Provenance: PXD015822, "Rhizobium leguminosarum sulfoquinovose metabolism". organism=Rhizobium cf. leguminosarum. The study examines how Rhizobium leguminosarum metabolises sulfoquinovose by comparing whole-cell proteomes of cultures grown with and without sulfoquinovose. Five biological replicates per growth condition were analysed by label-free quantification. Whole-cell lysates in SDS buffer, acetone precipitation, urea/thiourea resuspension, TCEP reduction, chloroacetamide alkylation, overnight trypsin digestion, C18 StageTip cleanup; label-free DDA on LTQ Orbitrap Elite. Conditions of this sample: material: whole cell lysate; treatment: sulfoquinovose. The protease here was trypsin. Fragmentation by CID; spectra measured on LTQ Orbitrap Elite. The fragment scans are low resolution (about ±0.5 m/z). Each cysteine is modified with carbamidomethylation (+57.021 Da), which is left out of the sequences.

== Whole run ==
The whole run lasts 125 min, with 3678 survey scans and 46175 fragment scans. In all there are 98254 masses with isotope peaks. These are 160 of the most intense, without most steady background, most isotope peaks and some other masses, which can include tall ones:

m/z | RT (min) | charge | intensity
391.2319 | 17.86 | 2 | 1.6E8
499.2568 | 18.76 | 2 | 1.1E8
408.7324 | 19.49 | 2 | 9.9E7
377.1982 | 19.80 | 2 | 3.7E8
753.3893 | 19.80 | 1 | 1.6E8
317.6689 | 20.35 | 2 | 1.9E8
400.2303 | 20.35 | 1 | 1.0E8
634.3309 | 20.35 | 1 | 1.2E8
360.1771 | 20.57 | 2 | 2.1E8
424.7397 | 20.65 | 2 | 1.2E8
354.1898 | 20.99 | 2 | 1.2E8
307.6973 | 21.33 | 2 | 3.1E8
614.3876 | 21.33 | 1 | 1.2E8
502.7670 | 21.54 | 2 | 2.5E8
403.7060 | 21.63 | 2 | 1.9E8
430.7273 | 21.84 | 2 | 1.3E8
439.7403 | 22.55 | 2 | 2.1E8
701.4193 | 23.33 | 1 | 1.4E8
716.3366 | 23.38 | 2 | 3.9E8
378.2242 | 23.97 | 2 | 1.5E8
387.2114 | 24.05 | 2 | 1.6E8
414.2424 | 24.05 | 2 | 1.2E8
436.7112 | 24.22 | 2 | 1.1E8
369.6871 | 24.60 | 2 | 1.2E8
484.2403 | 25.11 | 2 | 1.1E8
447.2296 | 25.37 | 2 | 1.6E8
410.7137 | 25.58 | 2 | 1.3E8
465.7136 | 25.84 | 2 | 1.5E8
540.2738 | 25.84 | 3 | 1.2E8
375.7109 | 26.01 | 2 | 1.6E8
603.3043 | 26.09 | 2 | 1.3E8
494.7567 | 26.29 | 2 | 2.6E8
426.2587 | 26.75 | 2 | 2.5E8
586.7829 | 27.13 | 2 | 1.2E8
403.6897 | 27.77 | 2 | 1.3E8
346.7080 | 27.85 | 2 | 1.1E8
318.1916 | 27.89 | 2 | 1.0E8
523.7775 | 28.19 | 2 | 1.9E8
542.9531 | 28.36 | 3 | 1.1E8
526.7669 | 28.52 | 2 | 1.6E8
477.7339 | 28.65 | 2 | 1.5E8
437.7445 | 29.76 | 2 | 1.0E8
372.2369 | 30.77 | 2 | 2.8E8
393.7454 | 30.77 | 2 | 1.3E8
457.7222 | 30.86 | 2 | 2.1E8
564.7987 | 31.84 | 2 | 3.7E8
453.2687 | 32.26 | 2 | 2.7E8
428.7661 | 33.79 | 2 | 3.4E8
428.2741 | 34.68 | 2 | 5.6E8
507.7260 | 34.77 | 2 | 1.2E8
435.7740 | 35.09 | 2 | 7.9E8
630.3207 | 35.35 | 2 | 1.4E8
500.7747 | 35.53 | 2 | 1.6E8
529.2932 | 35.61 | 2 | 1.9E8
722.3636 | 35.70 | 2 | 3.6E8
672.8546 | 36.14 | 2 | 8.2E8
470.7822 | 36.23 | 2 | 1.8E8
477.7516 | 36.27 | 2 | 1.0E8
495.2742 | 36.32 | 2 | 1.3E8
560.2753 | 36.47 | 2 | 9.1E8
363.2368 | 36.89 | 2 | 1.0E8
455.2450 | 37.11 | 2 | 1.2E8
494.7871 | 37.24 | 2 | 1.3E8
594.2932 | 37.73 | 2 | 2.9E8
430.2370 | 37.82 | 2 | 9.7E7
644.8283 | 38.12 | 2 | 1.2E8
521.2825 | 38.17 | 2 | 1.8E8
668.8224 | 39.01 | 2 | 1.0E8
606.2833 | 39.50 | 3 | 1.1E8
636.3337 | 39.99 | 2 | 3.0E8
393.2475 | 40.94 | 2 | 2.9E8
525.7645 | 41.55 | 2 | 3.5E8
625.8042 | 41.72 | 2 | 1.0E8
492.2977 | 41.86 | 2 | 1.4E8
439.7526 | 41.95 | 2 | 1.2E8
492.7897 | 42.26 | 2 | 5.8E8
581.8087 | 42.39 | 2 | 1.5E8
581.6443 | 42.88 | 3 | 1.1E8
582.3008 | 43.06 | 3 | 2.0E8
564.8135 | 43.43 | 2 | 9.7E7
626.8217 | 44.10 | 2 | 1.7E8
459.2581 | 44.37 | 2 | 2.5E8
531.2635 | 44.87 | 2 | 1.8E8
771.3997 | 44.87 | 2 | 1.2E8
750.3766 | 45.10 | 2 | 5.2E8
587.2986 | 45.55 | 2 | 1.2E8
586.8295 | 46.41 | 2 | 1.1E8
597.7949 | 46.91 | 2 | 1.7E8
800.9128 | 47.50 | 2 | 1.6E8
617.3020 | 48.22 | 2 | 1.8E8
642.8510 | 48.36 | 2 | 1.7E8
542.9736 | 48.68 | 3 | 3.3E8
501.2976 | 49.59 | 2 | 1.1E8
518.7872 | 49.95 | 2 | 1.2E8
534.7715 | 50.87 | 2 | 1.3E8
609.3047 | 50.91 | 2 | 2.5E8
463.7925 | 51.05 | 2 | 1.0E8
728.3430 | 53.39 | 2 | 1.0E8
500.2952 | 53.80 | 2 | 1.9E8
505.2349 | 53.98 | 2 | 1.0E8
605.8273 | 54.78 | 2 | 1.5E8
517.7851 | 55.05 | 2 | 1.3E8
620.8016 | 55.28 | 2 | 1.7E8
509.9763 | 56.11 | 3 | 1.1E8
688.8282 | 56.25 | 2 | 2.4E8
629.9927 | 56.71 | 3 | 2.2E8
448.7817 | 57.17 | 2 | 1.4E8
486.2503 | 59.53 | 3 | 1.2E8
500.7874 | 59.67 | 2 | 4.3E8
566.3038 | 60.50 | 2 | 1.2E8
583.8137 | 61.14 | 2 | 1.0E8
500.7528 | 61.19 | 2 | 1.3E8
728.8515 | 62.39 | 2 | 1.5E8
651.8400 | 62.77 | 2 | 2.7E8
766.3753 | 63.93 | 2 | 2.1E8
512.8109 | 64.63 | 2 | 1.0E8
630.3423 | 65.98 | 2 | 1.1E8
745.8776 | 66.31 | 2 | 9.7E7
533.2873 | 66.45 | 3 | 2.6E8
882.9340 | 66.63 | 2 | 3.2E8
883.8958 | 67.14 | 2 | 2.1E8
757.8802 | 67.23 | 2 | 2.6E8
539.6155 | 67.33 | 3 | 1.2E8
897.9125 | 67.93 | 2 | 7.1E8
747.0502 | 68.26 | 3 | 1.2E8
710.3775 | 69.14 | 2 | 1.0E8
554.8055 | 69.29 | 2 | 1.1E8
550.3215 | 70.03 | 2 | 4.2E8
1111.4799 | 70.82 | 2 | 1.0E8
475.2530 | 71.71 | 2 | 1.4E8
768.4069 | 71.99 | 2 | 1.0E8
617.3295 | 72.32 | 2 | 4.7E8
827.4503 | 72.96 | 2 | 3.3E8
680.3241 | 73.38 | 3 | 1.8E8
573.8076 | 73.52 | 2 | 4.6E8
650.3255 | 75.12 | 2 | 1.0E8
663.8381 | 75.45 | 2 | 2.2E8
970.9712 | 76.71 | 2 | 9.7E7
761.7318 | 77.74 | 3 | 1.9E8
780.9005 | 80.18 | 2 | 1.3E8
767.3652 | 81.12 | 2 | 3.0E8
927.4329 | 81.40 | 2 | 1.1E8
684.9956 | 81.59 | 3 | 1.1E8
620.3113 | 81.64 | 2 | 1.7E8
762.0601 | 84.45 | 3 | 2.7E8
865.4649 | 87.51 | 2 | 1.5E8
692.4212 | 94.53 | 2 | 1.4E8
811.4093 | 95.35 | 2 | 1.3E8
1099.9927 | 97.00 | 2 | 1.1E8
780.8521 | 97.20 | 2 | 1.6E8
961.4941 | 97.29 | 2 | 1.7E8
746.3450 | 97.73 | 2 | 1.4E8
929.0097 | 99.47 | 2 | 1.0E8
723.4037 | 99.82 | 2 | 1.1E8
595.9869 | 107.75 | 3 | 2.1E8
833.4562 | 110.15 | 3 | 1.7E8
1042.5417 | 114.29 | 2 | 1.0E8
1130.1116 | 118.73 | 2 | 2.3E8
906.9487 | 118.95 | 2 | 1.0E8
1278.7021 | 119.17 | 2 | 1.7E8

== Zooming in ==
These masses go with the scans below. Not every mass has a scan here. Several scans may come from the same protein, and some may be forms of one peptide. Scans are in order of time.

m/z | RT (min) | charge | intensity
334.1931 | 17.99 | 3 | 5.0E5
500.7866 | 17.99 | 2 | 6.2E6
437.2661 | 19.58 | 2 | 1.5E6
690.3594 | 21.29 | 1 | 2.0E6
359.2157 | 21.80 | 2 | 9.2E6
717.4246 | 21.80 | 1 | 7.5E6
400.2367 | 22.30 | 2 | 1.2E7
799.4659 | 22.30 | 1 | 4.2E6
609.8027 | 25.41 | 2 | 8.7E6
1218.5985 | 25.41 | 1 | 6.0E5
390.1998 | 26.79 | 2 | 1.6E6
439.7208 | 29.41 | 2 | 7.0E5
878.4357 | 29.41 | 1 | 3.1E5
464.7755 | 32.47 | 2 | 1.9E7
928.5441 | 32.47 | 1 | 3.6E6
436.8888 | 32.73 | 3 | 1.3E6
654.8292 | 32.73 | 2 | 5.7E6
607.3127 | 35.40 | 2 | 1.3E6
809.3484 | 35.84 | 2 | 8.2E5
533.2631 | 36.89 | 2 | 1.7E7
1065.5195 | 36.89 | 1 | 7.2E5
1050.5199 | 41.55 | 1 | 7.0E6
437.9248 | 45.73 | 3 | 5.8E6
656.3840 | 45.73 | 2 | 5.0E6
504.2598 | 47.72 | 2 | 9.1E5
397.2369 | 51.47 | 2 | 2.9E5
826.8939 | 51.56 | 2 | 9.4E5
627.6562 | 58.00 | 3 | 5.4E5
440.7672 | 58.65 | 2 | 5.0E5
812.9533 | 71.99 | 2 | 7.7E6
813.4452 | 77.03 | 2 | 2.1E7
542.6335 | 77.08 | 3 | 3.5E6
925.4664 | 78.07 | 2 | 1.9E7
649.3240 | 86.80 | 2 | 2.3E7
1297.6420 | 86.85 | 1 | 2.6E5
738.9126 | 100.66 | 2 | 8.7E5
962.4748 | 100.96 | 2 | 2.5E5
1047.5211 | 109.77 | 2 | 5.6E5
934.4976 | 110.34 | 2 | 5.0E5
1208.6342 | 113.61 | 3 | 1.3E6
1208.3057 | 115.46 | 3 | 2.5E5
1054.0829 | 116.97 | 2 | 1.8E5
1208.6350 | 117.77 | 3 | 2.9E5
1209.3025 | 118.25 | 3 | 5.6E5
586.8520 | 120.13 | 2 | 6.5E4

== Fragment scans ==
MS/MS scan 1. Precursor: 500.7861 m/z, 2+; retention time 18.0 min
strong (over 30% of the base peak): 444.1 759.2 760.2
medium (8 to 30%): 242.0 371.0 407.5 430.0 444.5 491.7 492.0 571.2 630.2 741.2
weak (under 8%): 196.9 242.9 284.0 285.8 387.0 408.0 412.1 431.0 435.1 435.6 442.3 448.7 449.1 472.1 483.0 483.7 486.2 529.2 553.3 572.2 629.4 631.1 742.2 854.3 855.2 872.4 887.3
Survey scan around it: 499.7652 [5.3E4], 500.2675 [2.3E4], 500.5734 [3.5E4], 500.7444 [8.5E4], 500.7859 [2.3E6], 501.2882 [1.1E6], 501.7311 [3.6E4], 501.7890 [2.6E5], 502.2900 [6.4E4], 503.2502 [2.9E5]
Candidates, best first:
1. IKETVPADK [confident]
From: S41 family peptidase (HLI17_05410, A0A7Y2W411, Rhizobium laguerreae)
Annotation: {"242.0": "b2", "371.0": "b3", "412.1": "y4-H2O", "430.0": "y4", "431.0": "y4 M+1", "435.1": "y8-H2O 2+", "444.1": "y8 2+", "472.1": "b4", "491.7": "precursor-H2O 2+", "529.2": "y5", "553.3": "b5-H2O", "571.2": "b5", "572.2": "b5 M+1", "630.2": "y6", "631.1": "y6 M+1", "741.2": "y7-H2O", "759.2": "y7", "760.2": "y7 M+1", "854.3": "b8", "855.2": "b8 M+1"}

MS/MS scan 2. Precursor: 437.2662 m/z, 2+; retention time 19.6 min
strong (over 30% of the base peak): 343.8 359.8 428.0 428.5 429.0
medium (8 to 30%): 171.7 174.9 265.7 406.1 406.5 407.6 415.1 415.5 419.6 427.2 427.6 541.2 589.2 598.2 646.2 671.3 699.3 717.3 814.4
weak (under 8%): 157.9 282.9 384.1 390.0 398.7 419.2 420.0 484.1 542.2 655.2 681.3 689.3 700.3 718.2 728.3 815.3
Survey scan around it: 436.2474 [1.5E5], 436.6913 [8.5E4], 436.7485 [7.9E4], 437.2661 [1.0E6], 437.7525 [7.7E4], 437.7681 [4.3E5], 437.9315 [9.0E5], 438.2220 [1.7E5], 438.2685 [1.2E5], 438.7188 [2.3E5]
Candidates, best first:
1. RATVLGTR [confident]
From: S41 family peptidase (HLI17_05410, A0A7Y2W411, Rhizobium laguerreae)
Annotation: {"157.9": "y1-NH3", "174.9": "y1", "428.5": "precursor-H2O 2+", "541.2": "b5", "542.2": "b5 M+1", "598.2": "b6", "646.2": "y6", "671.3": "a7", "681.3": "b7-H2O", "699.3": "b7", "717.3": "y7", "718.2": "y7 M+1"}

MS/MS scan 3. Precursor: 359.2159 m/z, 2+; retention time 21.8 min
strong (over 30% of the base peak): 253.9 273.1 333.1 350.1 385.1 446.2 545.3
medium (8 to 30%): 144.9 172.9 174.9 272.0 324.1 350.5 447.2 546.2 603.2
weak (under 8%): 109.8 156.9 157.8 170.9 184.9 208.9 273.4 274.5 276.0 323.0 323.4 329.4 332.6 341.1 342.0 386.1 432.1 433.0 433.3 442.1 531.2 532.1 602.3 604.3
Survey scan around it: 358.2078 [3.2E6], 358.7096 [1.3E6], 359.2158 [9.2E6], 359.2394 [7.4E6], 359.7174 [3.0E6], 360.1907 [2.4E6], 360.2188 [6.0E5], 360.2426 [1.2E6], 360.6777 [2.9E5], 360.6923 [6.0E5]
Compared with scan 2, this peptide measures about 156.10 Da lighter. Recurring here: scan 2's y1. Shifted by that mass: that scan's b5 to 385.1 (b4 here), b6 to 442.1 (b5 here).
Candidates, best first:
1. ATVLGTR [probable]
From: S41 family peptidase (HLI17_05410, A0A7Y2W411, Rhizobium laguerreae)
Annotation: {"144.9": "a2", "156.9": "y1-H2O", "172.9": "b2", "174.9": "y1", "253.9": "b3-H2O", "272.0": "b3", "273.1": "y5 2+", "276.0": "y2", "324.1": "y6 2+", "333.1": "y3", "350.1": "precursor-H2O 2+", "385.1": "b4", "386.1": "b4 M+1", "442.1": "b5", "446.2": "y4", "447.2": "y4 M+1", "545.3": "y5", "546.2": "y5 M+1"}

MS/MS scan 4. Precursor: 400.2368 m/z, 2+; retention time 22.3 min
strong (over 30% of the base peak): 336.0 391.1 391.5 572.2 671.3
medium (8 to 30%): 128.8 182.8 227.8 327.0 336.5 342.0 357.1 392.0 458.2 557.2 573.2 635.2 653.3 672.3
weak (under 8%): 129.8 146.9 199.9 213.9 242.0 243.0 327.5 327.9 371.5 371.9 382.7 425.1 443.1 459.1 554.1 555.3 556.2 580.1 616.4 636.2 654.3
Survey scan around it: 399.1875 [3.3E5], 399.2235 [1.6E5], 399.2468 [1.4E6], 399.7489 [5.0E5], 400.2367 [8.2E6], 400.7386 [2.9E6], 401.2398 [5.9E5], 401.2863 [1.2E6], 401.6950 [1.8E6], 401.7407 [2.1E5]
Candidates, best first:
1. GAVNTPIK [confident]
From: S41 family peptidase (HLI17_05410, A0A7Y2W411, Rhizobium laguerreae)
Annotation: {"146.9": "y1", "199.9": "a3", "242.0": "y2-H2O", "336.0": "y6 2+", "342.0": "b4", "357.1": "y3", "391.1": "precursor-H2O 2+", "425.1": "b5-H2O", "443.1": "b5", "458.2": "y4", "459.1": "y4 M+1", "554.1": "y5-H2O", "572.2": "y5", "573.2": "y5 M+1", "635.2": "b7-H2O", "653.3": "b7", "671.3": "y6", "672.3": "y6 M+1"}

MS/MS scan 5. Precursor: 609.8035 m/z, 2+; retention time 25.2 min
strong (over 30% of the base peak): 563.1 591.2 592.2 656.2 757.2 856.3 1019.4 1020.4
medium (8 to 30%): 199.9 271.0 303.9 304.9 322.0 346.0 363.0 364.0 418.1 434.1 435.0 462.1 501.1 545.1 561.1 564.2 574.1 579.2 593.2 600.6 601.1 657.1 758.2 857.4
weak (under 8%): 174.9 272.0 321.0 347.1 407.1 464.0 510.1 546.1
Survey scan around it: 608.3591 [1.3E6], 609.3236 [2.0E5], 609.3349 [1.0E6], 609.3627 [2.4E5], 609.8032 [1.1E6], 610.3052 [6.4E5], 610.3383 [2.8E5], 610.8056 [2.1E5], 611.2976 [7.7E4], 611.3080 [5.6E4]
Candidates, best first:
1. AQYVTPPAEDK [confident]
From: S41 family peptidase (HLI17_05410, A0A7Y2W411, Rhizobium laguerreae)
Annotation: {"199.9": "b2", "271.0": "y5-H2O 2+", "346.0": "b3-NH3", "363.0": "b3", "364.0": "b3 M+1", "434.1": "a4", "462.1": "y4 or b4", "501.1": "y9-H2O 2+", "510.1": "y9 2+", "545.1": "b5-H2O", "563.1": "b5", "564.2": "b5 M+1", "574.1": "y10 2+", "600.6": "precursor-H2O 2+", "656.2": "y6", "657.1": "y6 M+1", "757.2": "y7", "758.2": "y7 M+1", "856.3": "y8", "857.4": "y8 M+1", "1019.4": "y9", "1020.4": "y9 M+1"}

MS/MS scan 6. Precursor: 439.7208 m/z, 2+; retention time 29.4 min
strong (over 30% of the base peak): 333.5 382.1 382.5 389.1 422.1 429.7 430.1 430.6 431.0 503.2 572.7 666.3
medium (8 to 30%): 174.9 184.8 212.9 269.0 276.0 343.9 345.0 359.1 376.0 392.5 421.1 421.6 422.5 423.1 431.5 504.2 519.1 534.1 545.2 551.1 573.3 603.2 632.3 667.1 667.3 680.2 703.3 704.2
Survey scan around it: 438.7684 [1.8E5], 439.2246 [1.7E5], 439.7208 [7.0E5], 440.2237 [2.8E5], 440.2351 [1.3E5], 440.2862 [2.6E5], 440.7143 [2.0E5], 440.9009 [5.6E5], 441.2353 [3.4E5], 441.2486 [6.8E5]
Candidates, best first:
1. DPYNLTR [probable]
From: Cellobiose phosphorylase (A4A59_08740, A0A154IPR1, Rhizobium leguminosarum)
Annotation: {"174.9": "y1", "212.9": "b2", "276.0": "y2", "333.5": "y5 2+", "376.0": "b3", "382.1": "y6 2+", "389.1": "y3", "430.6": "precursor-H2O 2+", "503.2": "y4", "504.2": "y4 M+1", "603.2": "b5", "666.3": "y5", "667.1": "y5 M+1"}

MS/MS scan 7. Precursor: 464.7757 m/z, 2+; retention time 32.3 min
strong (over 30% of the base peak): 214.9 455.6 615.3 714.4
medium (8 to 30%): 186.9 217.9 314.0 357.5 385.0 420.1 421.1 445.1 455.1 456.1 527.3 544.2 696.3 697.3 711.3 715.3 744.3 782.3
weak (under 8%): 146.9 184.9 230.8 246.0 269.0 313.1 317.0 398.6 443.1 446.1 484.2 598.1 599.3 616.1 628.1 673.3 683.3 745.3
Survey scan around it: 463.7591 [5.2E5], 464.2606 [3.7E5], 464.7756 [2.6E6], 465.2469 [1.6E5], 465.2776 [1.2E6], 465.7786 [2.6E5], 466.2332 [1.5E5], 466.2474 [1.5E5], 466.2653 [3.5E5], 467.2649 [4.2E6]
Candidates, best first:
1. DVVAVQAVK [confident]
From: S41 family peptidase (HLI17_05410, A0A7Y2W411, Rhizobium laguerreae)
Annotation: {"146.9": "y1", "186.9": "a2", "214.9": "b2", "246.0": "y2", "314.0": "b3", "317.0": "y3", "357.5": "y7 2+", "385.0": "b4", "445.1": "y4", "455.6": "precursor-H2O 2+", "484.2": "b5", "527.3": "y5-NH3", "544.2": "y5", "615.3": "y6", "616.1": "y6 M+1", "683.3": "b7", "696.3": "y7-H2O", "697.3": "y7-NH3", "714.4": "y7", "715.3": "y7 M+1", "782.3": "b8"}

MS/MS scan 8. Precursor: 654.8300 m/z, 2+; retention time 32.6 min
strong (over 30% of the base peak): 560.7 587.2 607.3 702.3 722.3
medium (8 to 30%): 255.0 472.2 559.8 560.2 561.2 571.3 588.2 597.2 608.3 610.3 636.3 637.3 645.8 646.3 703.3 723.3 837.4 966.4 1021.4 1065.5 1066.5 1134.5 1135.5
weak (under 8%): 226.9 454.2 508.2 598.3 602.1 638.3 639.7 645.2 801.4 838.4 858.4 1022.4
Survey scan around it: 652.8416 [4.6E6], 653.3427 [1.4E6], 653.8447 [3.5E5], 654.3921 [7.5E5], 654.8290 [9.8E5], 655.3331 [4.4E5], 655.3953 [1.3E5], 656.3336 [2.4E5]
Candidates, best first:
1. SRVEDDVGYLR [confident]
From: S41 family peptidase (HLI17_05410, A0A7Y2W411, Rhizobium laguerreae)
Annotation: {"226.9": "b2-NH3", "454.2": "b4-H2O", "472.2": "b4", "508.2": "y4", "587.2": "b5", "588.2": "b5 M+1", "607.3": "y5", "608.3": "y5 M+1", "645.8": "precursor-H2O 2+", "702.3": "b6", "703.3": "b6 M+1", "722.3": "y6", "723.3": "y6 M+1", "801.4": "b7", "837.4": "y7", "838.4": "y7 M+1", "858.4": "b8", "966.4": "y8", "1021.4": "b9", "1022.4": "b9 M+1", "1065.5": "y9", "1066.5": "y9 M+1", "1134.5": "b10", "1135.5": "b10 M+1"}

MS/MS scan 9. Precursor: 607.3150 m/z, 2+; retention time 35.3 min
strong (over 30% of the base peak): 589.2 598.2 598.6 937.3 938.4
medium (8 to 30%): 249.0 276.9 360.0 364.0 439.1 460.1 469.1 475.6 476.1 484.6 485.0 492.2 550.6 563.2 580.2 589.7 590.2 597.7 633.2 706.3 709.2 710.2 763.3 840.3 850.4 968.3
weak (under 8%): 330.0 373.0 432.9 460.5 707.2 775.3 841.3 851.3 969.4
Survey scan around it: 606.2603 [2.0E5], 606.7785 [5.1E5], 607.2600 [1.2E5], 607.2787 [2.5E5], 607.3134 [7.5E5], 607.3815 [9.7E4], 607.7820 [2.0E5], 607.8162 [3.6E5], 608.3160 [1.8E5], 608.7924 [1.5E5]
Candidates, best first:
1. IYSSGPGLYTR [confident]
From: Cellobiose phosphorylase (A4A59_08740, A0A154IPR1, Rhizobium leguminosarum)
Annotation: {"249.0": "a2", "276.9": "b2", "364.0": "b3", "373.0": "y7-H2O 2+", "432.9": "b4-H2O", "439.1": "y3", "469.1": "y9 2+", "550.6": "y10 2+", "598.2": "precursor-H2O 2+", "706.3": "y6", "707.2": "y6 M+1", "763.3": "y7", "775.3": "b8", "850.4": "y8", "851.3": "y8 M+1", "937.3": "y9"}

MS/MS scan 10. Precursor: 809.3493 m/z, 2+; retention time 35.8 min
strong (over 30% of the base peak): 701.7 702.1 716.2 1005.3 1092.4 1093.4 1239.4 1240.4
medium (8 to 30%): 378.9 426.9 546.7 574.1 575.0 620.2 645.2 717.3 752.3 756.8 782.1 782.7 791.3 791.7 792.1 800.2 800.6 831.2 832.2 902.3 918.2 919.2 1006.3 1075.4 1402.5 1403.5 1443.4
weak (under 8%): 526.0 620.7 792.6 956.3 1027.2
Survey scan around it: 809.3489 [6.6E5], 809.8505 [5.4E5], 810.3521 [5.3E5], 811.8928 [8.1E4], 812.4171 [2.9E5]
Candidates, best first:
1. NTYFSSSDAAFHDR [confident]
From: Cellobiose phosphorylase (A4A59_08740, A0A154IPR1, Rhizobium leguminosarum)
Annotation: {"378.9": "b3", "426.9": "y3", "526.0": "b4", "546.7": "y10 2+", "574.1": "y4", "575.0": "y4 M+1", "620.2": "y11 2+", "645.2": "y5", "701.7": "y12 2+", "716.2": "y6", "717.3": "y6 M+1", "752.3": "y13 2+", "800.2": "precursor-H2O 2+", "831.2": "y7", "832.2": "y7 M+1", "902.3": "b8", "918.2": "y8", "919.2": "y8 M+1", "956.3": "b9-NH3", "1005.3": "y9", "1006.3": "y9 M+1", "1027.2": "b10-NH3", "1075.4": "y10-NH3", "1092.4": "y10", "1093.4": "y10 M+1", "1239.4": "y11", "1240.4": "y11 M+1", "1402.5": "y12", "1403.5": "y12 M+1", "1443.4": "b13"}

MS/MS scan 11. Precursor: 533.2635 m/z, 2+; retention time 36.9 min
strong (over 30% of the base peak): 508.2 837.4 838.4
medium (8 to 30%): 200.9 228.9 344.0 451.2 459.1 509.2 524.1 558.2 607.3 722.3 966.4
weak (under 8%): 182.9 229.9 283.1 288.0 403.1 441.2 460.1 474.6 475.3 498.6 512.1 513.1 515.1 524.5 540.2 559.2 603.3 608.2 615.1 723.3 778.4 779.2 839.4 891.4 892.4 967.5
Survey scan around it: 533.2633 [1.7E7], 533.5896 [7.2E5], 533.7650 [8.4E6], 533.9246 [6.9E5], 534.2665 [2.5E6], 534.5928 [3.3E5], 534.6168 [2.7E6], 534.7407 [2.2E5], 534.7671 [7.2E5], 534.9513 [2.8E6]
Against scan 8, the neutral mass is about 243.13 Da lighter. Shared peaks include scan 8's y4, y5, y6, y7 and y8. Shifted by that mass: scan 8's b4 to 228.9 (b2 here), b5 to 344.0 (b3 here), b6 to 459.1 (b4 here), b7 to 558.2 (b5 here), b8 to 615.1 (b6 here).
Candidates, best first:
1. VEDDVGYLR [confident]
From: S41 family peptidase (HLI17_05410, A0A7Y2W411, Rhizobium laguerreae)
Annotation: {"200.9": "a2", "228.9": "b2", "288.0": "y2", "344.0": "b3", "441.2": "b4-H2O", "451.2": "y3", "459.1": "b4", "460.1": "b4 M+1", "508.2": "y4", "509.2": "y4 M+1", "524.1": "precursor-H2O 2+", "540.2": "b5-H2O", "558.2": "b5", "559.2": "b5 M+1", "607.3": "y5", "608.2": "y5 M+1", "615.1": "b6", "722.3": "y6", "723.3": "y6 M+1", "778.4": "b7", "837.4": "y7", "838.4": "y7 M+1", "891.4": "b8", "892.4": "b8 M+1", "966.4": "y8", "967.5": "y8 M+1"}

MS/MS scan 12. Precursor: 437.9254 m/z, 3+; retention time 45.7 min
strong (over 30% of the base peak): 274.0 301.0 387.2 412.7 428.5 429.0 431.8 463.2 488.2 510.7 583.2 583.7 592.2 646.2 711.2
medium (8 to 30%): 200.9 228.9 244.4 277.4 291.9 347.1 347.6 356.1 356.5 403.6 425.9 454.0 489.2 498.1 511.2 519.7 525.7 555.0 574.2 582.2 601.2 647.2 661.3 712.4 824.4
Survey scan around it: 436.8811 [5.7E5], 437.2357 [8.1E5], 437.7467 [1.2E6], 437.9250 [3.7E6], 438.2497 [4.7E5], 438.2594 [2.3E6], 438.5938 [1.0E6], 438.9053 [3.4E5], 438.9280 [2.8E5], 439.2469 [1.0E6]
Candidates, best first:
1. GADKPIELTIVR [confident]
From: S41 family peptidase (HLI17_05410, A0A7Y2W411, Rhizobium laguerreae)
Annotation: {"274.0": "y2", "347.1": "b7-H2O 2+", "356.1": "b7 2+", "387.2": "y3", "403.6": "b8-H2O 2+", "412.7": "b8 2+", "431.8": "precursor-H2O 3+", "463.2": "b9 2+", "488.2": "y4", "489.2": "y4 M+1", "510.7": "b10-H2O 2+", "519.7": "b10 2+", "525.7": "y9-H2O 2+", "582.2": "b6", "592.2": "y10 2+", "601.2": "y5", "711.2": "b7", "712.4": "b7 M+1", "824.4": "b8"}

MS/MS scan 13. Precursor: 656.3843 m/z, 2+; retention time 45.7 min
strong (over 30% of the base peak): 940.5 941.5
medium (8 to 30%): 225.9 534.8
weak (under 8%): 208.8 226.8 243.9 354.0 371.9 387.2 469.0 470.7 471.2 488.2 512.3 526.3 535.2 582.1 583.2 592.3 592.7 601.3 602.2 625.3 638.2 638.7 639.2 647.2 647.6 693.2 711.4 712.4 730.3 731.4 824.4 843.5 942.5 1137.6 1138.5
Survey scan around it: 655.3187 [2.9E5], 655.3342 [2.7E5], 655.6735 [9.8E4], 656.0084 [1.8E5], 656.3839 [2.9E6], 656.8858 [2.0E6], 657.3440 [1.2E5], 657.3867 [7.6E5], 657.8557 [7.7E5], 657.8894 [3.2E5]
The same neutral mass as scan 12, in a different charge state and at about the same time. Shared peaks include that scan's b8, y3, y4, y5 and y10 2+.
Candidates, best first:
1. GADKPIELTIVR [confident]
From: S41 family peptidase (HLI17_05410, A0A7Y2W411, Rhizobium laguerreae)
Annotation: {"225.9": "b3-H2O", "243.9": "b3", "354.0": "b4-H2O", "387.2": "y3", "470.7": "y8 2+", "488.2": "y4", "534.8": "y9 2+", "592.3": "y10 2+", "601.3": "y5", "602.2": "y5 M+1", "647.2": "precursor-H2O 2+", "693.2": "b7-H2O", "730.3": "y6", "731.4": "y6 M+1", "824.4": "b8", "843.5": "y7", "940.5": "y8", "941.5": "y8 M+1", "1137.6": "b11", "1138.5": "b11 M+1"}

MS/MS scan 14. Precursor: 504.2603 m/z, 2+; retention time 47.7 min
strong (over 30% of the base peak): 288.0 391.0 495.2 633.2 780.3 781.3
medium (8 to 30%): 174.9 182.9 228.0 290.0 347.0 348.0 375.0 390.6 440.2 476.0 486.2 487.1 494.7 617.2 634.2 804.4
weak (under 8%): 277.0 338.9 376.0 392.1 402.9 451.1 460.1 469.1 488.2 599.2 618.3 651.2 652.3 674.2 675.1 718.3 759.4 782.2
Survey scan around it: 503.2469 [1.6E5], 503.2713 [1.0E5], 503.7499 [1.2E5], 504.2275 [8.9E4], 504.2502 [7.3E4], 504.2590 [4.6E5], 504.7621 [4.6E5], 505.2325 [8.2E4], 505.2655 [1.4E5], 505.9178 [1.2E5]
Candidates, best first:
1. AGVFEITDR [confident]
From: Transcription antitermination protein NusB (nusB, B5ZXV2, Rhizobium leguminosarum)
Annotation: {"174.9": "y1", "228.0": "b3", "290.0": "y2", "347.0": "a4", "375.0": "b4", "376.0": "b4 M+1", "390.6": "y6 2+", "391.0": "y3", "392.1": "y3 M+1", "440.2": "y7 2+", "486.2": "b5-H2O or y4-H2O", "495.2": "precursor-H2O 2+", "599.2": "b6-H2O", "617.2": "b6", "618.3": "b6 M+1", "633.2": "y5", "634.2": "y5 M+1", "718.3": "b7", "780.3": "y6", "781.3": "y6 M+1"}

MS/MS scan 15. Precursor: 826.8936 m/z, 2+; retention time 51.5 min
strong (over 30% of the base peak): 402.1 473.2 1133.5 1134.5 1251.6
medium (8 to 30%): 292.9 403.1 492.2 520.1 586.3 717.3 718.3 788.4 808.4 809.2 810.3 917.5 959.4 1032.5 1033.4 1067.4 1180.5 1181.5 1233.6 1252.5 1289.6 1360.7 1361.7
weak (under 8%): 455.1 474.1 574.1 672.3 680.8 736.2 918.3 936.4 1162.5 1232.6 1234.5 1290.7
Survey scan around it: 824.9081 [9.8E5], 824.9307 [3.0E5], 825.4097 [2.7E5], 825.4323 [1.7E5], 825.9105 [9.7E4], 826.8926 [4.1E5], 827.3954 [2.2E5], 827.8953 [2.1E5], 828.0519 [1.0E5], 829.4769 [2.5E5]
Candidates, best first:
1. YEAGVTDEAMLAPASK [confident]
From: Cellobiose phosphorylase (A4A59_08740, A0A154IPR1, Rhizobium leguminosarum)
Annotation: {"402.1": "y4", "455.1": "y5-H2O", "473.2": "y5", "474.1": "y5 M+1", "492.2": "a5", "520.1": "b5", "586.3": "y6", "680.8": "y14 2+", "717.3": "y7", "736.2": "b7", "788.4": "y8", "917.5": "y9", "936.4": "b9", "1032.5": "y10", "1033.4": "y10 M+1", "1067.4": "b10", "1133.5": "y11", "1134.5": "y11 M+1", "1162.5": "b11-H2O", "1180.5": "b11", "1181.5": "b11 M+1", "1232.6": "y12", "1233.6": "b12-H2O", "1251.6": "b12", "1252.5": "b12 M+1", "1289.6": "y13", "1290.7": "y13 M+1", "1360.7": "y14", "1361.7": "y14 M+1"}

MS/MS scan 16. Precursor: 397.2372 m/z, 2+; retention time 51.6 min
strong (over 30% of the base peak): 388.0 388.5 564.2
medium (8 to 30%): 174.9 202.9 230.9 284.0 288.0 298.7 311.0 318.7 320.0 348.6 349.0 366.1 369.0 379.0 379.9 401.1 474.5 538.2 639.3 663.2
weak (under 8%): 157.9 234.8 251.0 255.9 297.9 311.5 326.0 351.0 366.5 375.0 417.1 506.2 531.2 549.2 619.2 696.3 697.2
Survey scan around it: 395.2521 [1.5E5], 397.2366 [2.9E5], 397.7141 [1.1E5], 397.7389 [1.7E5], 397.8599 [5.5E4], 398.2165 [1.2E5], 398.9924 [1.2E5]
Candidates, best first:
1. PGTHLIR [confident]
From: Cellobiose phosphorylase (A4A59_08740, A0A154IPR1, Rhizobium leguminosarum)
Annotation: {"157.9": "y1-NH3", "174.9": "y1", "255.9": "b3", "288.0": "y2", "320.0": "y5 2+", "348.6": "y6 2+", "375.0": "b4-H2O", "388.0": "precursor-H2O 2+", "401.1": "y3", "506.2": "b5", "538.2": "y4", "619.2": "b6", "639.3": "y5", "696.3": "y6"}

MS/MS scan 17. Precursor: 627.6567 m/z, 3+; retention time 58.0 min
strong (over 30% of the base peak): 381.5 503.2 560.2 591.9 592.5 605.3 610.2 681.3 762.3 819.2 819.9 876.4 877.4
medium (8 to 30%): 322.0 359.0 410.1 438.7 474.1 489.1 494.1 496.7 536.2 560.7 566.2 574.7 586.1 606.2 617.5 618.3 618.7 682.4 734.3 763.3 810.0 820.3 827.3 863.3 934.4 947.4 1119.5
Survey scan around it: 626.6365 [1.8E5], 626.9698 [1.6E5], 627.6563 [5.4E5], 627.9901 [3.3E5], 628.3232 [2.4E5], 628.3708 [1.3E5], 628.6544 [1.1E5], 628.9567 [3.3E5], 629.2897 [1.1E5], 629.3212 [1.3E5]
Candidates, best first:
1. LMEKPATYAGGPETLFR [probable]
From: Cellobiose phosphorylase (A4A59_08740, A0A154IPR1, Rhizobium leguminosarum)
Annotation: {"322.0": "y2", "410.1": "y7 2+", "438.7": "y8 2+", "474.1": "y9 2+ or a4", "503.2": "b9 2+", "536.2": "y4", "560.2": "b11 2+", "762.3": "y6", "763.3": "y6 M+1", "810.0": "y15-H2O 2+", "819.2": "y15 2+", "876.4": "y8", "877.4": "y8 M+1", "934.4": "b8", "947.4": "y9", "1119.5": "b11"}

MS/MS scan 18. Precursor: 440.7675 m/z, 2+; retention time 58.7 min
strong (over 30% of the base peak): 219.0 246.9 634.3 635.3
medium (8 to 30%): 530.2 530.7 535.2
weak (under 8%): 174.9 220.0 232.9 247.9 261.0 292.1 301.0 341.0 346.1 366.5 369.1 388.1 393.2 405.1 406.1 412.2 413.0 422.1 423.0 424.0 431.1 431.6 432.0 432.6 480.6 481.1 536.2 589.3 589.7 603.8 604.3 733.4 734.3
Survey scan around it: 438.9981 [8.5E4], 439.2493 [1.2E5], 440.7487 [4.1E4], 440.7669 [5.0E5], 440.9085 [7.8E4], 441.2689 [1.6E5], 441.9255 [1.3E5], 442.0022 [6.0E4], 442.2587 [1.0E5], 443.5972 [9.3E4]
Candidates, best first:
1. FVVFLQK [confident]
From: Uncharacterized protein (HLI17_07260, A0A7Y2W4D9, Rhizobium laguerreae)
Annotation: {"219.0": "a2", "246.9": "b2", "346.1": "b3", "388.1": "y3", "535.2": "y4", "536.2": "y4 M+1", "634.3": "y5", "635.3": "y5 M+1", "733.4": "y6"}

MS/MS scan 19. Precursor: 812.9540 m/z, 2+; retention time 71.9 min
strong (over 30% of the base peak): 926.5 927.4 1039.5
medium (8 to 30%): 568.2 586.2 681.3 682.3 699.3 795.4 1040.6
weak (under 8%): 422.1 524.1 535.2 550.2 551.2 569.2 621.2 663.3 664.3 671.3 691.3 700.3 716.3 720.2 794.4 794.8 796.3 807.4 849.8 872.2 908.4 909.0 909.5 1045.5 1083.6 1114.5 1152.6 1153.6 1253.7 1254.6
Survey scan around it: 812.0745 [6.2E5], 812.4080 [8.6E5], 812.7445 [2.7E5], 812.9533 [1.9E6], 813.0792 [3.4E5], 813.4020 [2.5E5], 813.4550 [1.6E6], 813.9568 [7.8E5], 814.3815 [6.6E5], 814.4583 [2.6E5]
Candidates, best first:
1. GSVQTIIPLGENGALR [probable]
From: S41 family peptidase (HLI17_05410, A0A7Y2W411, Rhizobium laguerreae)
Annotation: {"568.2": "b6-H2O", "586.2": "b6", "671.3": "a7", "681.3": "b7-H2O", "691.3": "y13 2+", "699.3": "b7", "700.3": "b7 M+1", "716.3": "y7", "908.4": "y9-H2O", "926.5": "y9", "927.4": "y9 M+1", "1039.5": "y10", "1040.6": "y10 M+1", "1152.6": "y11", "1153.6": "y11 M+1", "1253.7": "y12", "1254.6": "y12 M+1"}

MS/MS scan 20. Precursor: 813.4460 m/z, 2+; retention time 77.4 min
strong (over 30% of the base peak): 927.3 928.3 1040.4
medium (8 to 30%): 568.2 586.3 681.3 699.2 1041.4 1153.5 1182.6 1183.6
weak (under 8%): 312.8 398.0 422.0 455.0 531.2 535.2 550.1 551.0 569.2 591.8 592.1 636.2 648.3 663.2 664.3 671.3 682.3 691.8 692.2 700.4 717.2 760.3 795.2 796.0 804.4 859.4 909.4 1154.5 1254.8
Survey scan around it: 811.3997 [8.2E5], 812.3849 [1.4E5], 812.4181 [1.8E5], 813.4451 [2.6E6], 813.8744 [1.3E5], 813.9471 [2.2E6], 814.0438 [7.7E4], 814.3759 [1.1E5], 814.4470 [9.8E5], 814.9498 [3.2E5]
Candidates, best first:
1. GSVQTIIPLGEN[Deamidated]GALR [probable]
From: S41 family peptidase (HLI17_05410, A0A7Y2W411, Rhizobium laguerreae)
Annotation: {"398.0": "y4-H2O", "531.2": "y5", "568.2": "b6-H2O", "586.3": "b6", "671.3": "a7", "681.3": "b7-H2O", "691.8": "y13 2+", "699.2": "b7 or y7-H2O", "717.2": "y7", "804.4": "precursor-H2O 2+", "927.3": "y9", "928.3": "y9 M+1", "1040.4": "y10", "1041.4": "y10 M+1", "1153.5": "y11", "1154.5": "y11 M+1", "1182.6": "a12"}

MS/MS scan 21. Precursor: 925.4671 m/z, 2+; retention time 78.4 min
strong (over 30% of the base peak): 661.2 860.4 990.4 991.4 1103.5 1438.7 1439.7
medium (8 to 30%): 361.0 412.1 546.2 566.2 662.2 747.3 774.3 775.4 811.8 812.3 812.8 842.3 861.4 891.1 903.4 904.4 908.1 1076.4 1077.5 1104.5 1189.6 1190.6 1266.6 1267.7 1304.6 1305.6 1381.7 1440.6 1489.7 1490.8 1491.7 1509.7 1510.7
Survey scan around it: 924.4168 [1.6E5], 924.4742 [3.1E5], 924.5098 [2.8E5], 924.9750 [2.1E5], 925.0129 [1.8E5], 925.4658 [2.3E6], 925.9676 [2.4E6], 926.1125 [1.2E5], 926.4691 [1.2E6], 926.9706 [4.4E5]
Candidates, best first:
1. AGVLAGDYISEIDGQSVR [confident]
From: S41 family peptidase (HLI17_05410, A0A7Y2W411, Rhizobium laguerreae)
Annotation: {"412.1": "b5", "546.2": "y5", "566.2": "b7-H2O", "661.2": "y6", "662.2": "y6 M+1", "747.3": "b8", "774.3": "y7", "775.4": "y7 M+1", "812.3": "y15 2+", "842.3": "b9-H2O", "860.4": "b9", "903.4": "y8", "904.4": "y8 M+1", "990.4": "y9", "991.4": "y9 M+1", "1076.4": "b11", "1077.5": "b11 M+1", "1103.5": "y10", "1104.5": "y10 M+1", "1189.6": "b12", "1190.6": "b12 M+1", "1266.6": "y11", "1267.7": "y11 M+1", "1304.6": "b13", "1305.6": "b13 M+1", "1381.7": "y12", "1438.7": "y13", "1439.7": "y13 M+1", "1489.7": "b15", "1490.8": "b15 M+1", "1491.7": "y14-H2O", "1509.7": "y14", "1510.7": "y14 M+1"}

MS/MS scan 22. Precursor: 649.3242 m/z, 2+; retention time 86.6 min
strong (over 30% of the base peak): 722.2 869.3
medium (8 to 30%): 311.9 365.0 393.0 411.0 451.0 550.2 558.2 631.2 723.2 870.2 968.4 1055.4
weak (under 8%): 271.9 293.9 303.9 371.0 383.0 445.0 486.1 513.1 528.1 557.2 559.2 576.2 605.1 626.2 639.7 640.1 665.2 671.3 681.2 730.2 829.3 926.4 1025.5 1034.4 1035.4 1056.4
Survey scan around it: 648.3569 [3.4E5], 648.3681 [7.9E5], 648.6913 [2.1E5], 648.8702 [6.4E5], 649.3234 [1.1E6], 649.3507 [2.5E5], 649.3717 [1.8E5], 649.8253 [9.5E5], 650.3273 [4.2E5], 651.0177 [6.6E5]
Candidates, best first:
1. ELSVFGDVFER [confident]
From: S41 family peptidase (HLI17_05410, A0A7Y2W411, Rhizobium laguerreae)
Annotation: {"303.9": "y2", "311.9": "b3-H2O", "411.0": "b4-H2O", "451.0": "y3", "528.1": "y9 2+", "550.2": "y4", "558.2": "b5-H2O", "576.2": "b5", "665.2": "y5", "722.2": "y6", "723.2": "y6 M+1", "730.2": "b7-H2O", "829.3": "b8-H2O", "869.3": "y7", "870.2": "y7 M+1", "968.4": "y8", "1055.4": "y9", "1056.4": "y9 M+1"}

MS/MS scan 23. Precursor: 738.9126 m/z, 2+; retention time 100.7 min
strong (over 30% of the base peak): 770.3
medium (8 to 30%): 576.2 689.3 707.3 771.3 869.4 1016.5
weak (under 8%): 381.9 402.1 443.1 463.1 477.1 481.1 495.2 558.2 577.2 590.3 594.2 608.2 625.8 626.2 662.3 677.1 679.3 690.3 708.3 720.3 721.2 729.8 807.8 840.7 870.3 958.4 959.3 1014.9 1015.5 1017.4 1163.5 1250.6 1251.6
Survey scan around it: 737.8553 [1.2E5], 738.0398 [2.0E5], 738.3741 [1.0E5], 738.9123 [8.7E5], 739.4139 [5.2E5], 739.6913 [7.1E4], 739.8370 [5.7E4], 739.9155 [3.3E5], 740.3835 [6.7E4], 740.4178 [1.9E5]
Candidates, best first:
1. LLSFFVPDGVLNR [confident]
From: Cellobiose phosphorylase (A4A59_08740, A0A154IPR1, Rhizobium leguminosarum)
Annotation: {"402.1": "y3", "443.1": "b4-H2O", "558.2": "y5", "590.3": "b5-H2O", "608.2": "b5", "625.8": "y11 2+", "689.3": "b6-H2O", "690.3": "b6-H2O M+1", "707.3": "b6", "708.3": "b6 M+1", "770.3": "y7", "771.3": "y7 M+1", "869.4": "y8", "870.3": "y8 M+1", "958.4": "b9-H2O", "1016.5": "y9", "1017.4": "y9 M+1", "1163.5": "y10", "1250.6": "y11", "1251.6": "y11 M+1"}

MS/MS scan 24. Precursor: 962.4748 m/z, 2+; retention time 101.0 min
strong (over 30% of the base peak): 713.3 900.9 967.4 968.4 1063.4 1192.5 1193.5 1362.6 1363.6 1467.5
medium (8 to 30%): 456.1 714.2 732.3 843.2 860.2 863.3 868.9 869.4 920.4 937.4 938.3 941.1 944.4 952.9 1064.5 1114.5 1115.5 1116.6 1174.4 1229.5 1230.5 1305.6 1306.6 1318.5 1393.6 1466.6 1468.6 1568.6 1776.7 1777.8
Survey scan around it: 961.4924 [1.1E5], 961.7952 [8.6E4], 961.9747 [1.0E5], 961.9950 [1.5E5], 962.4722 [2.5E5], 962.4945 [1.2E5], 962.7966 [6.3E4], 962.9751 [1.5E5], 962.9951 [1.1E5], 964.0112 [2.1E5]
Candidates, best first:
1. GEFGGLGIEVTMEDELVK as its M+1 isotope [probable]
From: S41 family peptidase (HLI17_05410, A0A7Y2W411, Rhizobium laguerreae)
Annotation: {"713.3": "b8-H2O", "714.2": "b8-H2O M+1", "732.3": "y6", "863.3": "y7", "868.9": "y16 2+", "952.9": "precursor-H2O 2+", "1063.4": "y9", "1064.5": "y9 M+1", "1174.4": "y10-H2O", "1192.5": "y10", "1193.5": "y10 M+1", "1305.6": "y11", "1362.6": "y12", "1776.7": "b17", "1777.8": "b17 M+1"}

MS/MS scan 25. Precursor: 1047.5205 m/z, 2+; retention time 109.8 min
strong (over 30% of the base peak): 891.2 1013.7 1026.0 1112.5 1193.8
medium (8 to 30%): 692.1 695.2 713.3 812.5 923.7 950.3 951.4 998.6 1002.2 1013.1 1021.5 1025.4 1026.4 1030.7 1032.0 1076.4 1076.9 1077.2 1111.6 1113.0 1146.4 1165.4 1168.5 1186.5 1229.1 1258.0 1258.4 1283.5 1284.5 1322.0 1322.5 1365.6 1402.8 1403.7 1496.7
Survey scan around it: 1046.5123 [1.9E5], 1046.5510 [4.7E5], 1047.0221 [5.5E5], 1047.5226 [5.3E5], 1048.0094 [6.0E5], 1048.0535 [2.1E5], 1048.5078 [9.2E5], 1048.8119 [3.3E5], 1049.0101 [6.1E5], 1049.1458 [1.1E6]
Candidates, best first: unassigned

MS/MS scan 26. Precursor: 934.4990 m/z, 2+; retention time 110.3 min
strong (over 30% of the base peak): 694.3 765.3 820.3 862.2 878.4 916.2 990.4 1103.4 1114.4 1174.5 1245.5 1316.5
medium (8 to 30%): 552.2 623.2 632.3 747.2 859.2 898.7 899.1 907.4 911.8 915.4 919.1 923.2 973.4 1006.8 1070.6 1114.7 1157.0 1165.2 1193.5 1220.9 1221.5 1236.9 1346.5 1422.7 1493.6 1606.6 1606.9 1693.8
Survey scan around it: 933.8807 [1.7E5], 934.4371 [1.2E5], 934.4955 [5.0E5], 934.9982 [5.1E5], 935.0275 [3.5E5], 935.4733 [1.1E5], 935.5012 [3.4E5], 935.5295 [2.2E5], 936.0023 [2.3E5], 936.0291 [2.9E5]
Candidates, best first:
1. LDPLIAAALQDDWALSR [confident]
From: Transcription antitermination protein NusB (nusB, B5ZXV2, Rhizobium leguminosarum)
Annotation: {"552.2": "b5", "623.2": "b6 or y11 2+", "632.3": "y5", "694.3": "b7", "747.2": "y6", "765.3": "b8", "820.3": "y15 2+", "862.2": "y7", "878.4": "b9", "990.4": "y8", "1103.4": "y9", "1174.5": "y10", "1245.5": "y11", "1316.5": "y12", "1422.7": "b13", "1493.6": "b14", "1606.6": "b15", "1693.8": "b16"}

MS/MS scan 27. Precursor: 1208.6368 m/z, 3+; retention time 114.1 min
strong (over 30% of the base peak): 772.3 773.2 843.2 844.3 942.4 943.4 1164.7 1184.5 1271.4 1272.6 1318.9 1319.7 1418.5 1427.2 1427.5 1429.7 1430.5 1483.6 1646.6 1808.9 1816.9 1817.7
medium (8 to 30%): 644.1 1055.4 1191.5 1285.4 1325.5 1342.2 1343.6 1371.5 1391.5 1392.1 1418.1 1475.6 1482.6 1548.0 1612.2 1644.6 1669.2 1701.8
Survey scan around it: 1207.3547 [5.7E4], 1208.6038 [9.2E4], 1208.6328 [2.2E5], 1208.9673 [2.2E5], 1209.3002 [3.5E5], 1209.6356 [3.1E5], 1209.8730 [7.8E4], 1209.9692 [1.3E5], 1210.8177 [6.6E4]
Candidates, best first:
1. FNAGPGDLTDGKPVIVLIN[Deamidated]GGSASASEIVAGALQDLR [likely]
From: S41 family peptidase (HLI17_05410, A0A7Y2W411, Rhizobium laguerreae), if the peptide is right
Annotation: {"644.1": "y5", "772.3": "y7 or b8", "843.2": "y8", "844.3": "y8 M+1", "942.4": "y9", "1055.4": "y10", "1184.5": "y11", "1271.4": "y12", "1285.4": "b27 2+", "1318.9": "y27 2+", "1325.5": "y13-NH3", "1391.5": "b29 2+", "1427.2": "y29 2+ or b30 2+", "1429.7": "y14", "1430.5": "y14 M+1", "1482.6": "b15", "1483.6": "y30 2+", "1644.6": "y17", "1646.6": "y34 2+", "1669.2": "b35 2+", "1701.8": "y18", "1816.9": "y19", "1817.7": "y19 M+1"}

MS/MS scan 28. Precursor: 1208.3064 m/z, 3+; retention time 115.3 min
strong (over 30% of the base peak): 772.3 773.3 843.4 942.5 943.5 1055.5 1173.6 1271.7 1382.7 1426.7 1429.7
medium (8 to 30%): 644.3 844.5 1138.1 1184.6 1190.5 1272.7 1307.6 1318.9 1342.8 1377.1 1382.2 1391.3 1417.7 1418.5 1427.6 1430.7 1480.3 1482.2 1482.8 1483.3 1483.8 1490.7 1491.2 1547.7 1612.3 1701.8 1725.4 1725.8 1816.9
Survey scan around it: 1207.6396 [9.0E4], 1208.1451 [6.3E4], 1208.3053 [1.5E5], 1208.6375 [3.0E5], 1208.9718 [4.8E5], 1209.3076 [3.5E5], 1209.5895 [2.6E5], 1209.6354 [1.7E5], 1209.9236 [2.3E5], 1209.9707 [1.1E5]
Candidates, best first:
1. FNAGPGDLTDGKPVIVLINGGSASASEIVAGALQDLR [probable]
From: S41 family peptidase (HLI17_05410, A0A7Y2W411, Rhizobium laguerreae)
Annotation: {"644.3": "y5", "772.3": "b8 or y7", "843.4": "y8", "844.5": "y8 M+1", "942.5": "y9", "943.5": "y9 M+1", "1055.5": "y10", "1173.6": "b12", "1184.6": "y11", "1271.7": "y12", "1272.7": "y12 M+1", "1342.8": "y13", "1382.2": "b29-NH3 2+ or b29-H2O 2+", "1426.7": "b30 2+ or y29 2+", "1429.7": "y14", "1430.7": "y14 M+1", "1483.8": "y15-NH3", "1490.7": "b32 2+", "1701.8": "y18", "1725.4": "b36 2+"}

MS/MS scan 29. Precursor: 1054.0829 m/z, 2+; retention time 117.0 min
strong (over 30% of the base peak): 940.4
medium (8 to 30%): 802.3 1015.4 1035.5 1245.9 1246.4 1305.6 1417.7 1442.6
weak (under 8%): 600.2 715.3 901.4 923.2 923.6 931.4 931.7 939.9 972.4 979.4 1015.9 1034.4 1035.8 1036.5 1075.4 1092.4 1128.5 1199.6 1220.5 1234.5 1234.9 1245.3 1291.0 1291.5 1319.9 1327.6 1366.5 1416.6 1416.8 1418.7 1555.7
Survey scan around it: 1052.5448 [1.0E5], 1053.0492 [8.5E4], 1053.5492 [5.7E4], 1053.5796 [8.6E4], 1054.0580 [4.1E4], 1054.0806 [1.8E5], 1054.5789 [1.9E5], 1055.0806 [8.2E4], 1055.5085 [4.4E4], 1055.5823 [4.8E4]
Candidates, best first:
1. LNPGGLLDQAINVSDALLQR [confident]
From: S41 family peptidase (HLI17_05410, A0A7Y2W411, Rhizobium laguerreae)
Annotation: {"715.3": "y6", "802.3": "y7", "901.4": "y8", "931.4": "y18-H2O 2+", "940.4": "y18 2+", "979.4": "b10", "1015.4": "y9", "1075.4": "b11-NH3", "1092.4": "b11", "1128.5": "y10", "1199.6": "y11", "1305.6": "b13", "1327.6": "y12", "1442.6": "y13", "1555.7": "y14"}

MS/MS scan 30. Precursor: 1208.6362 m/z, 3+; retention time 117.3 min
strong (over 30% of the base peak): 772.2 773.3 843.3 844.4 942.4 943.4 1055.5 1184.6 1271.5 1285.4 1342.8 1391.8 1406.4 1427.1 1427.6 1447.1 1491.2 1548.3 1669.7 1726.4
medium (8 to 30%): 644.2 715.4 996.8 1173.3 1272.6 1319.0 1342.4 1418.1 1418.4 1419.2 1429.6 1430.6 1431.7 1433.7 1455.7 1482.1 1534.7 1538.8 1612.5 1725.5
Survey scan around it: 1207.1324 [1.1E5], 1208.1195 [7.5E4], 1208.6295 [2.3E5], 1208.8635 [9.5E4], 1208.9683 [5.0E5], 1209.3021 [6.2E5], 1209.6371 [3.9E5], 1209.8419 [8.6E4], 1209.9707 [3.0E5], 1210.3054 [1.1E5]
Compared with scan 28, this peptide measures about 0.99 Da heavier. The peaks in common include scan 28's y5, y8, y9, y10, y11, y12, y13 and y14.
Candidates, best first:
1. FNAGPGDLTDGKPVIVLIN[Deamidated]GGSASASEIVAGALQDLR [possible]
2. FN[Deamidated]AGPGDLTDGKPVIVLINGGSASASEIVAGALQDLR [unlikely]
From: S41 family peptidase (HLI17_05410, A0A7Y2W411, Rhizobium laguerreae), if the peptide is right
Annotation (top candidate): {"644.2": "y5", "715.4": "y6 or y14 2+", "772.2": "b8 or y7", "843.3": "y8", "844.4": "y8 M+1", "942.4": "y9", "1055.5": "y10", "1173.3": "b12", "1184.6": "y11", "1271.5": "y12", "1272.6": "y12 M+1", "1285.4": "b27 2+", "1319.0": "y27 2+", "1342.8": "y13", "1427.1": "b30 2+ or y29 2+", "1429.6": "y14", "1455.7": "b31 2+", "1482.1": "b32-NH3 2+ or b32-H2O 2+", "1491.2": "b32 2+", "1725.5": "b36 2+"}

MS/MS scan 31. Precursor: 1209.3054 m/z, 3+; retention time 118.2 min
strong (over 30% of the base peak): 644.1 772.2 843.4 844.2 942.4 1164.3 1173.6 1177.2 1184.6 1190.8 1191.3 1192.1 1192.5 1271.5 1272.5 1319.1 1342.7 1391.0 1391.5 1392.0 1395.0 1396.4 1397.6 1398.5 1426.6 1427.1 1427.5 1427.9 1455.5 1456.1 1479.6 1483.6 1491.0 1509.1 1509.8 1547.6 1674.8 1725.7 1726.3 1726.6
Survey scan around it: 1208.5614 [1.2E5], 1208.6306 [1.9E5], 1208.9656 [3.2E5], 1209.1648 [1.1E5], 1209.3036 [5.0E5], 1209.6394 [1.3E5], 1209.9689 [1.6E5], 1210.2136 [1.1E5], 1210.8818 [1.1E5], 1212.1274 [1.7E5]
Candidates, best first:
1. FNAGPGDLTDGKPVIVLIN[Deamidated]GGSASASEIVAGALQDLR as its M+2 isotope [probable]
From: S41 family peptidase (HLI17_05410, A0A7Y2W411, Rhizobium laguerreae)
Annotation: {"644.1": "y5", "772.2": "y7 or b8", "843.4": "y8", "844.2": "y8 M+1", "942.4": "y9", "1173.6": "b12", "1177.2": "b25 2+", "1184.6": "y11", "1271.5": "y12", "1319.1": "y27 2+", "1342.7": "y13", "1391.5": "b29 2+", "1426.6": "b30 2+ or y29 2+", "1455.5": "b31 2+", "1491.0": "b32 2+", "1547.6": "b33 2+", "1725.7": "b36 2+"}

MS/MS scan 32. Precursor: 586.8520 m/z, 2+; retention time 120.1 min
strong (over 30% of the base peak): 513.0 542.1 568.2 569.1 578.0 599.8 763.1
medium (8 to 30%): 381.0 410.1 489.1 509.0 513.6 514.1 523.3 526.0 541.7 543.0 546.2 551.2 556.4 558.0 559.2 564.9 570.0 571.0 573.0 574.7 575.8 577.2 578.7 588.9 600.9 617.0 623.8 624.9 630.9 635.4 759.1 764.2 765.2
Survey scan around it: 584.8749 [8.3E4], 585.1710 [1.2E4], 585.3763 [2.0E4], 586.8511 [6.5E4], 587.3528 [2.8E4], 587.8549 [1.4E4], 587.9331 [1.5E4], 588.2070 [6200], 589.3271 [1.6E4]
Candidates, best first: no reliable match

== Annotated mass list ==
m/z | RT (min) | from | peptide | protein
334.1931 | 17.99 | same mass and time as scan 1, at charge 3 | IKETVPADK | S41 family peptidase (A0A7Y2W411)
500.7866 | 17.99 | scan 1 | IKETVPADK | S41 family peptidase (A0A7Y2W411)
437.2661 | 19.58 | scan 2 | RATVLGTR | S41 family peptidase (A0A7Y2W411)
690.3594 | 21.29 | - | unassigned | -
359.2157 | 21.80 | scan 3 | ATVLGTR | S41 family peptidase (A0A7Y2W411)
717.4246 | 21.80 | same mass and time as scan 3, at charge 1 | ATVLGTR | S41 family peptidase (A0A7Y2W411)
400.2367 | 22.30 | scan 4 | GAVNTPIK | S41 family peptidase (A0A7Y2W411)
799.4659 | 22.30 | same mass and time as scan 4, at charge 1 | GAVNTPIK | S41 family peptidase (A0A7Y2W411)
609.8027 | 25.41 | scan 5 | AQYVTPPAEDK | S41 family peptidase (A0A7Y2W411)
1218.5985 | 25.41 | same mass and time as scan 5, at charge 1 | AQYVTPPAEDK | S41 family peptidase (A0A7Y2W411)
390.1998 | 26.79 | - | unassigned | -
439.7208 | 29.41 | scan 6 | DPYNLTR | Cellobiose phosphorylase (A0A154IPR1)
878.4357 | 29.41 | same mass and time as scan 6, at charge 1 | DPYNLTR | Cellobiose phosphorylase (A0A154IPR1)
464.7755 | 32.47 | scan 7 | DVVAVQAVK | S41 family peptidase (A0A7Y2W411)
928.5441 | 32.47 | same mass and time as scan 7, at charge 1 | DVVAVQAVK | S41 family peptidase (A0A7Y2W411)
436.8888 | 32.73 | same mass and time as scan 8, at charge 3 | SRVEDDVGYLR | S41 family peptidase (A0A7Y2W411)
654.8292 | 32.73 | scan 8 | SRVEDDVGYLR | S41 family peptidase (A0A7Y2W411)
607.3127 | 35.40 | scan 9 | IYSSGPGLYTR | Cellobiose phosphorylase (A0A154IPR1)
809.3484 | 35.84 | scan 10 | NTYFSSSDAAFHDR | Cellobiose phosphorylase (A0A154IPR1)
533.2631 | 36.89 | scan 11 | VEDDVGYLR | S41 family peptidase (A0A7Y2W411)
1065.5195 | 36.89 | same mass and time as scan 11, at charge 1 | VEDDVGYLR | S41 family peptidase (A0A7Y2W411)
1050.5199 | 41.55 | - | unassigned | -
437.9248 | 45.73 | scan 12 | GADKPIELTIVR | S41 family peptidase (A0A7Y2W411)
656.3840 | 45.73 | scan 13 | GADKPIELTIVR | S41 family peptidase (A0A7Y2W411)
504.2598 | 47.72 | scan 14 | AGVFEITDR | nusB
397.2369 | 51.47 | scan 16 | PGTHLIR | Cellobiose phosphorylase (A0A154IPR1)
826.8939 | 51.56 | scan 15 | YEAGVTDEAMLAPASK | Cellobiose phosphorylase (A0A154IPR1)
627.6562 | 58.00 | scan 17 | LMEKPATYAGGPETLFR | Cellobiose phosphorylase (A0A154IPR1)
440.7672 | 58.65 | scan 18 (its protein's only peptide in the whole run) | FVVFLQK | Uncharacterized protein (A0A7Y2W4D9) (rests on one peptide)
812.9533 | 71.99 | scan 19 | GSVQTIIPLGENGALR | S41 family peptidase (A0A7Y2W411)
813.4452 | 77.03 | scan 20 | GSVQTIIPLGEN[Deamidated]GALR | S41 family peptidase (A0A7Y2W411)
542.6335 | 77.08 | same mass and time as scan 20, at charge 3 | GSVQTIIPLGEN[Deamidated]GALR | S41 family peptidase (A0A7Y2W411)
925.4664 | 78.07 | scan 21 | AGVLAGDYISEIDGQSVR | S41 family peptidase (A0A7Y2W411)
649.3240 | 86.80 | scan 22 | ELSVFGDVFER | S41 family peptidase (A0A7Y2W411)
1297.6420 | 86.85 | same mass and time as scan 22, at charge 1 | ELSVFGDVFER | S41 family peptidase (A0A7Y2W411)
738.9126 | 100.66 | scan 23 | LLSFFVPDGVLNR | Cellobiose phosphorylase (A0A154IPR1)
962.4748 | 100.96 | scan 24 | GEFGGLGIEVTMEDELVK as its M+1 isotope | S41 family peptidase (A0A7Y2W411)
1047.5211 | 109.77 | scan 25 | unassigned | -
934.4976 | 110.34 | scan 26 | LDPLIAAALQDDWALSR | nusB
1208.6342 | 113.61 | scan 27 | FNAGPGDLTDGKPVIVLIN[Deamidated]GGSASASEIVAGALQDLR (uncertain) | S41 family peptidase (A0A7Y2W411), if the peptide is right
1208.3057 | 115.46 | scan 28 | FNAGPGDLTDGKPVIVLINGGSASASEIVAGALQDLR | S41 family peptidase (A0A7Y2W411)
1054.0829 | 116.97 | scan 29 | LNPGGLLDQAINVSDALLQR | S41 family peptidase (A0A7Y2W411)
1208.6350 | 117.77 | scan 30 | FNAGPGDLTDGKPVIVLIN[Deamidated]GGSASASEIVAGALQDLR (uncertain) | S41 family peptidase (A0A7Y2W411), if the peptide is right
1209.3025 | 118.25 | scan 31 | FNAGPGDLTDGKPVIVLIN[Deamidated]GGSASASEIVAGALQDLR as its M+2 isotope | S41 family peptidase (A0A7Y2W411)
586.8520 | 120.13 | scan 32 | unassigned | -

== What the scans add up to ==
- Scans 1, 2, 3, 4, 5, 7, 8, 11, 12, 13, 19, 20, 21, 22, 24, 28, 29 and 31: 15 peptides of S41 family peptidase (HLI17_05410, A0A7Y2W411, Rhizobium laguerreae). These scans cover residues 39-49, 52-62, 96-113, 126-143, 156-163, 170-201, 220-228, 238-257, 274-318 and 323-338 of its 440 residues. Scans 27 and 30 may belong here too.
- Scans 6, 9, 10, 15, 16, 17 and 23: 7 peptides of Cellobiose phosphorylase (A4A59_08740, A0A154IPR1, Rhizobium leguminosarum). These scans cover residues 337-349, 411-417, 593-608, 778-784, 924-940, 1001-1014 and 1037-1047 of its 1095 residues.
- Scans 14 and 26: 2 peptides of Transcription antitermination protein NusB (nusB, B5ZXV2, Rhizobium leguminosarum). These scans cover residues 80-96 and 107-115 of its 160 residues.